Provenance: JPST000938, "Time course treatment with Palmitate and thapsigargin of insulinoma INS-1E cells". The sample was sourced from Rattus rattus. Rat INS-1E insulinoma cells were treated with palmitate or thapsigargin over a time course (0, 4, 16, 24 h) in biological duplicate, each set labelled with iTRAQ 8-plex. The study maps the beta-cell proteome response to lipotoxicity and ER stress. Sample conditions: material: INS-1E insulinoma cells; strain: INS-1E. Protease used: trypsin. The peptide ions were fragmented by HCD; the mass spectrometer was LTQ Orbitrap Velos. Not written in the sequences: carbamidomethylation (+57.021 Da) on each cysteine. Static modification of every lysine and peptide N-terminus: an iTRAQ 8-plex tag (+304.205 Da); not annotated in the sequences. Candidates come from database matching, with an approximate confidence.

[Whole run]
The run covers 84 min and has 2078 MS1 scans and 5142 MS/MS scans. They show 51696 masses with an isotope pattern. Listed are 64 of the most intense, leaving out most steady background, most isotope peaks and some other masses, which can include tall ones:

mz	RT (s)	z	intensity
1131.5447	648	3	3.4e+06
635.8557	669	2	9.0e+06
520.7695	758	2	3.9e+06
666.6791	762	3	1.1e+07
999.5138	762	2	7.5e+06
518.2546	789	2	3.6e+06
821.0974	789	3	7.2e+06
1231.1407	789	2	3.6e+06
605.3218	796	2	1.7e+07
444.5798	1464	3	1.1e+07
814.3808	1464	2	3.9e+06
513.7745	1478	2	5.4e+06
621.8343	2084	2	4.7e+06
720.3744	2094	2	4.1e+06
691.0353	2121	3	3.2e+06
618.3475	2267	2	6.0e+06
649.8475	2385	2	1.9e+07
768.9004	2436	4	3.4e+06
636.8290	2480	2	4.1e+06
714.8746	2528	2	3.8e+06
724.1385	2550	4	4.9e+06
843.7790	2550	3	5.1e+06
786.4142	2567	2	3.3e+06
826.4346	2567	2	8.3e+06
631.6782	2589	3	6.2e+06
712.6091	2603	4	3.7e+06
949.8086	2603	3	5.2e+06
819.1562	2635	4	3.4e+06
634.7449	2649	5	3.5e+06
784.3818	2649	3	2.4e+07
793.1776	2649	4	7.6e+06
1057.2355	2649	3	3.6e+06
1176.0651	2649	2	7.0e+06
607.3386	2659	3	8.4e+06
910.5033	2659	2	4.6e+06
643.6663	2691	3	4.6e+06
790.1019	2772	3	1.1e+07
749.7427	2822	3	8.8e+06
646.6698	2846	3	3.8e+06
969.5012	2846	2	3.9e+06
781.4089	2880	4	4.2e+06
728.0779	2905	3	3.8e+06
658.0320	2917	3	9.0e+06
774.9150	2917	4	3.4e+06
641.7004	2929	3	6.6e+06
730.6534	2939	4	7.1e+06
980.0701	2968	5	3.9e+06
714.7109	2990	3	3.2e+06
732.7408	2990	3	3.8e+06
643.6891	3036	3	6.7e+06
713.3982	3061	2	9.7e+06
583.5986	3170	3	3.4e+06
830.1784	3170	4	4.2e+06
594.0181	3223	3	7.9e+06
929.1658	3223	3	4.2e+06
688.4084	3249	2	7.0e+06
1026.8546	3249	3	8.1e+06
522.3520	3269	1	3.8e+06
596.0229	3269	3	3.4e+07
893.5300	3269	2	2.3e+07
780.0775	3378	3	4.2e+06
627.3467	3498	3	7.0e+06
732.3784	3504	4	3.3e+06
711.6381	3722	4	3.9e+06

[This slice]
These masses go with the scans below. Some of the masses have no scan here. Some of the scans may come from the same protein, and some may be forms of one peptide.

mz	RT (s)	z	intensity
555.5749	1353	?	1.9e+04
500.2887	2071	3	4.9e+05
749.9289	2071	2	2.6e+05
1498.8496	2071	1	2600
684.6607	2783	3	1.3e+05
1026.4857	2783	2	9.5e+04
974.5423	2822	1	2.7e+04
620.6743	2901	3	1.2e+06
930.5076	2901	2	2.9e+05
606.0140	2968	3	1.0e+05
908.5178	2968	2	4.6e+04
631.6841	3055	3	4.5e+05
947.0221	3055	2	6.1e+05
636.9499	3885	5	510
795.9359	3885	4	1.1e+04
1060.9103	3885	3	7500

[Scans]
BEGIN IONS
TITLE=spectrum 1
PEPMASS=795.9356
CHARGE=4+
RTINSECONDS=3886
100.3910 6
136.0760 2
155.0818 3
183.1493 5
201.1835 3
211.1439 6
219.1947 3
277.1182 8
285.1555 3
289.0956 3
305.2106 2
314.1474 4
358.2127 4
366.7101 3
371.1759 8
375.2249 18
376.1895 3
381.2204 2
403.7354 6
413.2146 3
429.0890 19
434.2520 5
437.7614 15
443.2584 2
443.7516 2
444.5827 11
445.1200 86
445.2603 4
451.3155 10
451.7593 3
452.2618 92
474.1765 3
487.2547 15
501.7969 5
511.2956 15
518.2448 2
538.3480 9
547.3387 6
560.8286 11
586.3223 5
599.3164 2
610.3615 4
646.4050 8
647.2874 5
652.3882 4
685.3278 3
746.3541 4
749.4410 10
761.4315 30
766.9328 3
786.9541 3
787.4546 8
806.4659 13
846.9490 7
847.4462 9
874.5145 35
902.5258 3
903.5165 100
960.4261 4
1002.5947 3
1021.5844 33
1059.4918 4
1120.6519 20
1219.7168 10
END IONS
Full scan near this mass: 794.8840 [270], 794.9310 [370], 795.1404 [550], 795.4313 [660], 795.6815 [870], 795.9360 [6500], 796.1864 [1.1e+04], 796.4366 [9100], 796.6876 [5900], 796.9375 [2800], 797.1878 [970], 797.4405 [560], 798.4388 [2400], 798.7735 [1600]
Identified fragments: y1 +K (451.3155), y2 +S (538.3480), y3 +N (652.3882), y4 +P (749.4410), y4++ (375.2249), y5 +G (806.4659), y5++ (403.7354), y6 +P (903.5165), y6++ (452.2618), y7 +V (1002.5947), y7++ (501.7969), b1 +E (434.2520), b2 +L (547.3387), b3 +V (646.4050), b4 +D (761.4315), b5 +I (874.5145), b6 +F (1021.5844), b7 +V (1120.6519), b8 +V (1219.7168), y4-NH3++ (366.7101), y6-H2O++ (443.2584), y6-NH3++ (443.7516), internal PG (155.0818), internal PL-CO (183.1493), internal PL (211.1439), internal FE (277.1182), internal VGQ (285.1555), internal QC (289.0956), internal GQQ (314.1474), internal PLF (358.2127), internal CPL (371.1759), internal DIF (376.1895), internal VGQQ (413.2146), internal GQQC (474.1765), internal PLFE (487.2547), internal CPLF (518.2448), internal PLFEV (586.3223), cleaved tag (305.2106)
First choice: ELVDIFVVGQQCPLFEVPGPNSK
Confidence: very high, 99%
Close rivals: n/a

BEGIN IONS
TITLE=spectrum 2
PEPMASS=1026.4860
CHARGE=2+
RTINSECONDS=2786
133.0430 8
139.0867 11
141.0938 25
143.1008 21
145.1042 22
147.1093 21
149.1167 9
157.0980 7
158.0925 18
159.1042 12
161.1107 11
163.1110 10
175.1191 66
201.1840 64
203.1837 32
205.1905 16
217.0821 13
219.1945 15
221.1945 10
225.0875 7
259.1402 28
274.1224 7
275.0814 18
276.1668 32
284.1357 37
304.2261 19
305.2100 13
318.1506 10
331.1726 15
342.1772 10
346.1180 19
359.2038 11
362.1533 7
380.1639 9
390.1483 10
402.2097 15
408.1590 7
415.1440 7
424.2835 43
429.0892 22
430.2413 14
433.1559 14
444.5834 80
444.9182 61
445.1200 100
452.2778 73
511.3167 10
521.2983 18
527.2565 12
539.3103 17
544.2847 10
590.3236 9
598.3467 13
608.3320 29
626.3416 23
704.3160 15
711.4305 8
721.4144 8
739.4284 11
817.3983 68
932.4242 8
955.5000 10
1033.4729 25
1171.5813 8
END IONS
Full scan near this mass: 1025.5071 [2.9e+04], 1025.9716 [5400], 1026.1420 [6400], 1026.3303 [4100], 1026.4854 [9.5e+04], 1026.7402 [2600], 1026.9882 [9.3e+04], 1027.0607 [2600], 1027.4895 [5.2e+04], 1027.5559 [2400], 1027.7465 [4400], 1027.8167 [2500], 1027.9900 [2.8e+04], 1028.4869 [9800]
Identified fragments: y1 +R (175.1191), y2 +T (276.1668), b1 +F (452.2778), b2 +S (539.3103), b3 +S (626.3416), b4 +I (739.4284), b6 +TD (955.5000), b8 +TD (1171.5813), y1-NH3 (158.0925), y2-NH3 (259.1402), y3-CH4SO (359.2038), y4-CH4SO (430.2413), y5-CH4SO (544.2847), y6-CH4SO (704.3160), y7-CH4SO (817.3983), y8-CH4SO (932.4242), y9-CH4SO (1033.4729), b2-H2O (521.2983), b3-H2O (608.3320), b4-H2O (721.4144), a1 (424.2835), a2 (511.3167), a3 (598.3467), a4 (711.4305), internal CNA (346.1180), internal TDTD (433.1559), immonium C(cam) (133.0430), cleaved tag (305.2100)
First choice: FSSITDTDICNAM[Oxidation]TR
Confidence: very high, 99%
Close rivals: n/a

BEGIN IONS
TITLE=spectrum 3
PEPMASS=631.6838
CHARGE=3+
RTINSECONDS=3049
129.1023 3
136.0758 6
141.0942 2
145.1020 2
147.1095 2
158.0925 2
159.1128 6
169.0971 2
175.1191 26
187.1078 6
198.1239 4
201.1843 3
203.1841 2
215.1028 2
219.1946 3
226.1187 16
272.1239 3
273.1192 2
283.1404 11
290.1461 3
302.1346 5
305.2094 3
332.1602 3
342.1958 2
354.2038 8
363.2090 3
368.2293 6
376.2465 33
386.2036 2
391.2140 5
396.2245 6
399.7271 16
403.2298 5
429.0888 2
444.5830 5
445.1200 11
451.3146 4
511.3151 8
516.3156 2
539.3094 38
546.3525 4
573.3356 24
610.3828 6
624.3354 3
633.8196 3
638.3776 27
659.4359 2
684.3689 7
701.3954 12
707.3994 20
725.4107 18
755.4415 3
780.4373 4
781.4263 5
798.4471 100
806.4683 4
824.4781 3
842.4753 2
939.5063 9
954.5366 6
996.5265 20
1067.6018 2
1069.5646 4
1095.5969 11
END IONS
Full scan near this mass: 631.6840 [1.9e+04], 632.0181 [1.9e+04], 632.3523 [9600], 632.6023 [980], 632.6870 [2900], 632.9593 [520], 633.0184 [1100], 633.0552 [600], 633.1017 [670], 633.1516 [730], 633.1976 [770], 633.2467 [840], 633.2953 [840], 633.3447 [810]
Identified fragments: y1 +R (175.1191), y2 +D (290.1461), y3 +L (403.2298), y4 +I (516.3156), y5 +G (573.3356), y6 +Q (701.3954), y7 +P (798.4471), y7++ (399.7271), y9 +GV (954.5366), y10 +D (1069.5646), b1 +A (376.2465), b2 +Y (539.3094), b3 +V (638.3776), b4 +S (725.4107), b5 +V (824.4781), b6 +D (939.5063), b7 +G (996.5265), b8 +V (1095.5969), y1-NH3 (158.0925), y2-NH3 (273.1192), y3-NH3 (386.2036), y6-NH3 (684.3689), y6-H2O++ (342.1958), y7-H2O (780.4373), y7-NH3 (781.4263), y7-NH3++ (391.2140), b4-H2O (707.3994), b5-H2O (806.4683), a2 (511.3151), a3 (610.3828), a8 (1067.6018), internal VS-CO (159.1128), internal VS-H2O (169.0971), internal VS (187.1078), internal PQ-CO (198.1239), internal VD (215.1028), internal PQ (226.1187), internal VDG (272.1239), internal PQG (283.1404), internal SVD (302.1346), internal PQGI (396.2245), internal PQGILD (624.3354), immonium Y (136.0758), cleaved tag (305.2094)
First choice: AYVSVDGVPQGILDR
Confidence: very high, 99%
Close rivals: n/a

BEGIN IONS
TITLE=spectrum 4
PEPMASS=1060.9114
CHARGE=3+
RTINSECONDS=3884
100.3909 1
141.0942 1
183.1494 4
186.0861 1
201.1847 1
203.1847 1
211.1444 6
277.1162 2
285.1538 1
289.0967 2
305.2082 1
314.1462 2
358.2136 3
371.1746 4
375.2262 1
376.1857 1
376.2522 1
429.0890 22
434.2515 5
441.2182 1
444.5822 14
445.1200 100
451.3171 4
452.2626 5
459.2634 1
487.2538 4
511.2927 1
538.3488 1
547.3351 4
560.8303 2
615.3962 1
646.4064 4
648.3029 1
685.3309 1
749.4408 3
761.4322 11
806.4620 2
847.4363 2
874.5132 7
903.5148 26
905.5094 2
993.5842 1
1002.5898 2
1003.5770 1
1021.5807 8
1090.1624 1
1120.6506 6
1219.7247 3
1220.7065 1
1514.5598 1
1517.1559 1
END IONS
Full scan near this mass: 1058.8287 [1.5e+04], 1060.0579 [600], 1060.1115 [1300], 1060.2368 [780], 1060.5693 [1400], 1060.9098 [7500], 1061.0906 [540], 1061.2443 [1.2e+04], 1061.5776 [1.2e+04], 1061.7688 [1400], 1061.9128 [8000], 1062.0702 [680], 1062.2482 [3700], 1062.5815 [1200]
Same neutral mass as scan 1, at another charge and at about the same time. Recurring here: that scan's y1, y2, y4, y4++, y5, y6, y6++ and y7.
Identified fragments: y1 +K (451.3171), y2 +S (538.3488), y4 +PN (749.4408), y4++ (375.2262), y5 +G (806.4620), y6 +P (903.5148), y6++ (452.2626), y7 +V (1002.5898), b1 +E (434.2515), b2 +L (547.3351), b3 +V (646.4064), b4 +D (761.4322), b5 +I (874.5132), b6 +F (1021.5807), b7 +V (1120.6506), b8 +V (1219.7247), b6-H2O (1003.5770), a6 (993.5842), internal VGQ (285.1538), internal GQQ (314.1462), internal PLF (358.2136), internal CPL (371.1746), internal DIF (376.1857), internal PLFE (487.2538), cleaved tag (305.2082)
First choice: ELVDIFVVGQQCPLFEVPGPNSK
Confidence: very high, 99%
Close rivals: n/a

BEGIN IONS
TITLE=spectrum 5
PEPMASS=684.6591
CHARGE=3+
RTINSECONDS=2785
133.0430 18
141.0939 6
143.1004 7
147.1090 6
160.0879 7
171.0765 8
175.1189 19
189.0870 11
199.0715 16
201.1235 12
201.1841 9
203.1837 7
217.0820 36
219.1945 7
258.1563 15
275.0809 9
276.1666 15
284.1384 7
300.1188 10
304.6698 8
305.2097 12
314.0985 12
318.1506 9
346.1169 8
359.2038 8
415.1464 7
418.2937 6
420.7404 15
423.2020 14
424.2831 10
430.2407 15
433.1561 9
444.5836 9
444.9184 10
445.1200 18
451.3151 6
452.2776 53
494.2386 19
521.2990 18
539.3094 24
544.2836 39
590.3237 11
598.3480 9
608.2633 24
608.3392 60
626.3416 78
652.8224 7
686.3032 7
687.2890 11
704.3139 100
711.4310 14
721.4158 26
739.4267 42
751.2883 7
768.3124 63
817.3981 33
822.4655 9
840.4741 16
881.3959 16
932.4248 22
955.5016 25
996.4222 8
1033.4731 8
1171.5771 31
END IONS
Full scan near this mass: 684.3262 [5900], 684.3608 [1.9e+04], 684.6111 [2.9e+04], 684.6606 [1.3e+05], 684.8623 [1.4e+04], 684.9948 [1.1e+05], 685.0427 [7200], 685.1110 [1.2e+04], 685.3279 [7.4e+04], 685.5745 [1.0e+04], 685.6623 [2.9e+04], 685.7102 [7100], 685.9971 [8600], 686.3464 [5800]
Same neutral mass as scan 2, in a different charge state and at about the same time. The peaks in common include scan 2's b1, b2, b3, b4, b6, b8, y1 and y2.
Identified fragments: y1 +R (175.1189), y2 +T (276.1666), y3 +M[Oxidation] (423.2020), y4 +A (494.2386), y6 +CN (768.3124), y7 +I (881.3959), y8 +D (996.4222), b1 +F (452.2776), b2 +S (539.3094), b3 +S (626.3416), b4 +I (739.4267), b5 +T (840.4741), b6 +D (955.5016), b8 +TD (1171.5771), y2-H2O (258.1563), y3-CH4SO (359.2038), y4-CH4SO (430.2407), y5-CH4SO (544.2836), y6-CH4SO (704.3139), y6-NH3 (751.2883), y7-CH4SO (817.3981), y8-CH4SO (932.4248), y9-CH4SO (1033.4731), b2-H2O (521.2990), b3-H2O (608.3392), b4-H2O (721.4158), b5-H2O (822.4655), a1 (424.2831), a3 (598.3480), a4 (711.4310), internal TD-CO (189.0870), internal TD-H2O (199.0715), internal SI (201.1235), internal TD (217.0820), internal CN (275.0809), internal CNA (346.1169), internal TDTD (433.1561), immonium C(cam) (133.0430), cleaved tag (305.2097)
First choice: FSSITDTDICNAM[Oxidation]TR
Confidence: very high, 99%
Close rivals: n/a

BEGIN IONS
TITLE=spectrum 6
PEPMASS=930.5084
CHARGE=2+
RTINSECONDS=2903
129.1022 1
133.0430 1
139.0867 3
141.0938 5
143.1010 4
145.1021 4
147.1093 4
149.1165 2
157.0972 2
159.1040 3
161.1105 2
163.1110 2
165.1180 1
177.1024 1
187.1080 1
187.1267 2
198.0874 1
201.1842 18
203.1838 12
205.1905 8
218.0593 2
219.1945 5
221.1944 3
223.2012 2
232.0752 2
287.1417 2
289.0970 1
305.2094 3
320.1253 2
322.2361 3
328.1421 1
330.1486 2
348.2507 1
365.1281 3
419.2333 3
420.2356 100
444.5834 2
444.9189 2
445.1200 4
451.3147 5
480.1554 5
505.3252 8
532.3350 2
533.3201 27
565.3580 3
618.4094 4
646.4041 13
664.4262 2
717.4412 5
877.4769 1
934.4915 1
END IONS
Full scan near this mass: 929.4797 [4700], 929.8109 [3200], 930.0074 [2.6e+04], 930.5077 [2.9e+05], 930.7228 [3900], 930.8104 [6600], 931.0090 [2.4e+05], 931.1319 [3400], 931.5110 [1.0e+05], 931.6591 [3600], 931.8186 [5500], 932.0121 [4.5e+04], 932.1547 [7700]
Identified fragments: y1 +K (451.3147), y2 +N (565.3580), y3 +V (664.4262), b1 +D (420.2356), b2 +I (533.3201), b3 +I (646.4041), b4 +A (717.4412), b5 +C (877.4769), b6 +G (934.4915), a2 (505.3252), a3 (618.4094), internal CG (218.0593), internal AC (232.0752), internal ACG (289.0970), internal GFD (320.1253), internal CGF (365.1281), internal CGFD (480.1554), immonium C(cam) (133.0430), cleaved tag (305.2094)
First choice: DIIACGFDVNK
Confidence: very high, 99%
Close rivals: n/a

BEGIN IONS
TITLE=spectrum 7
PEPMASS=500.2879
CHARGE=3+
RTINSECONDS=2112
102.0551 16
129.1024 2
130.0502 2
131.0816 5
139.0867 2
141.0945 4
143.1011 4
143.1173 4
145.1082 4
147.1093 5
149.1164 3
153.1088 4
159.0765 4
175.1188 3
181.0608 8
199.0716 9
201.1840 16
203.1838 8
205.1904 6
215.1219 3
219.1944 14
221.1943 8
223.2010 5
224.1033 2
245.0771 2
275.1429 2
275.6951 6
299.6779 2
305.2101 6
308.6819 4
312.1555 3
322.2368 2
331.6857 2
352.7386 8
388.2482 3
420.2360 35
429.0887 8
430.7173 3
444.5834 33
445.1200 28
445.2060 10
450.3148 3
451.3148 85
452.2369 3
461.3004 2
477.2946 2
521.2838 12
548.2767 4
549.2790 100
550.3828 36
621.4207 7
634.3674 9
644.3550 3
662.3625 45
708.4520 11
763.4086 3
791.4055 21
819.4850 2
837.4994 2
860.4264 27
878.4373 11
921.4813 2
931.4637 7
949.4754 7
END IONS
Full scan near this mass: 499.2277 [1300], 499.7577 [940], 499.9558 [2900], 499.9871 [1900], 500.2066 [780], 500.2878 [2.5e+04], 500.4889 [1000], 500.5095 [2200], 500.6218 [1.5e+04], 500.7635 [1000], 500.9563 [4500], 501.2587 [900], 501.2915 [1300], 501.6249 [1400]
Identified fragments: y1 +K (451.3148), y2 +V (550.3828), y2++ (275.6951), y3 +A (621.4207), y4 +S (708.4520), y5 +E (837.4994), b1 +D (420.2360), b2 +E (549.2790), b3 +I (662.3625), b4 +E (791.4055), b5 +S (878.4373), b6 +A (949.4754), y5-H2O (819.4850), b3-H2O (644.3550), b5-H2O (860.4264), b6-H2O (931.4637), a2 (521.2838), a3 (634.3674), a4 (763.4086), a6 (921.4813), internal SA-CO (131.0816), internal SA (159.0765), immonium E (102.0551), cleaved tag (305.2101)
First choice: DEIESAVK
Confidence: very high, 99%
Close rivals: n/a

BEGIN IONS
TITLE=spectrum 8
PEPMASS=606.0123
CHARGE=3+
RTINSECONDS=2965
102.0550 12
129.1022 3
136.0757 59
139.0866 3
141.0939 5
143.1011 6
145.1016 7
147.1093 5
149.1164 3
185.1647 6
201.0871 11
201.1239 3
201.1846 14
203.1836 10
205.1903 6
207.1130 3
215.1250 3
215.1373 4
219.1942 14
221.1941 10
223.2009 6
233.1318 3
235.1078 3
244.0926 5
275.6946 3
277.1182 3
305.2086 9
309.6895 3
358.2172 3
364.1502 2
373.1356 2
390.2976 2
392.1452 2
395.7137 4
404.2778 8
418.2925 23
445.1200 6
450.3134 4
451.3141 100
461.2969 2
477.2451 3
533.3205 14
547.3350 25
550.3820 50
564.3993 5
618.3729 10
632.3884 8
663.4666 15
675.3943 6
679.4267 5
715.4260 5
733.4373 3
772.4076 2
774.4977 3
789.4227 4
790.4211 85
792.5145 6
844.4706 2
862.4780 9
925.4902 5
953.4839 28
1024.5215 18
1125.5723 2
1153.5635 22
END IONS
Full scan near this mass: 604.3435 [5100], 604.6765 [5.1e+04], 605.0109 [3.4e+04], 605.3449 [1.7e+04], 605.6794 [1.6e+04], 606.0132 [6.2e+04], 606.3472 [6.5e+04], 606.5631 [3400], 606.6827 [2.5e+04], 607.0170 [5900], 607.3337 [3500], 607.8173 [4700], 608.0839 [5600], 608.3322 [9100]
Identified fragments: y1 +K (451.3141), y2 +V (550.3820), y2++ (275.6946), y3 +L (663.4666), y4 +E (792.5145), b1 +L (418.2925), b2 +E (547.3350), b3 +A (618.3729), b4 +G (675.3943), b5 +D (790.4211), b6 +Y (953.4839), b7 +A (1024.5215), b8 +E (1153.5635), y4-H2O (774.4977), b5-H2O (772.4076), a1 (390.2976), a6 (925.4902), a8 (1125.5723), internal EA (201.0871), internal YA-CO (207.1130), internal YA (235.1078), internal AGD (244.0926), internal YAE (364.1502), internal EAGD (373.1356), immonium E (102.0550), immonium Y (136.0757), cleaved tag (305.2086)
First choice: LEAGDYAELVK
Confidence: very high, 99%
Close rivals: n/a

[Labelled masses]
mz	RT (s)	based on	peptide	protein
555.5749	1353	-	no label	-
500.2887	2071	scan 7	DEIESAVK	Wars1
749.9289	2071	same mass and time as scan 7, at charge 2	DEIESAVK	Wars1
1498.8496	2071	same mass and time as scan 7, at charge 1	DEIESAVK	Wars1
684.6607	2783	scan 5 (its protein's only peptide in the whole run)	FSSITDTDICNAM[Oxidation]TR	Top3b (rests on one peptide)
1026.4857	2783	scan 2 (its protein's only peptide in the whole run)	FSSITDTDICNAM[Oxidation]TR	Top3b (rests on one peptide)
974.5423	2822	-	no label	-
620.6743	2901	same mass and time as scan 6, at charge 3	DIIACGFDVNK	Wars1
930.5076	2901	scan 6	DIIACGFDVNK	Wars1
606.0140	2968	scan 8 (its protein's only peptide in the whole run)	LEAGDYAELVK	Ckap5 (rests on one peptide)
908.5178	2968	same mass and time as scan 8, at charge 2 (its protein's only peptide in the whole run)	LEAGDYAELVK	Ckap5 (rests on one peptide)
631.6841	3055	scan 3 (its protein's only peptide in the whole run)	AYVSVDGVPQGILDR	Glb1 (rests on one peptide)
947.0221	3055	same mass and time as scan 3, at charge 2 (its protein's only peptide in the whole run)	AYVSVDGVPQGILDR	Glb1 (rests on one peptide)
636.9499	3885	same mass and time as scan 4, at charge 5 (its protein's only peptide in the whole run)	ELVDIFVVGQQCPLFEVPGPNSK	Taf1 (rests on one peptide)
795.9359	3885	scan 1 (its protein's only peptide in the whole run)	ELVDIFVVGQQCPLFEVPGPNSK	Taf1 (rests on one peptide)
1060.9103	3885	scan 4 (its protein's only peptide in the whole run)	ELVDIFVVGQQCPLFEVPGPNSK	Taf1 (rests on one peptide)

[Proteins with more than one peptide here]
- Scans 6 and 7: 2 peptides of Tryptophan--tRNA ligase, cytoplasmic (Wars1, Q6P7B0, Rattus norvegicus). These scans cover residues 38-45 and 225-235 of its 481 residues.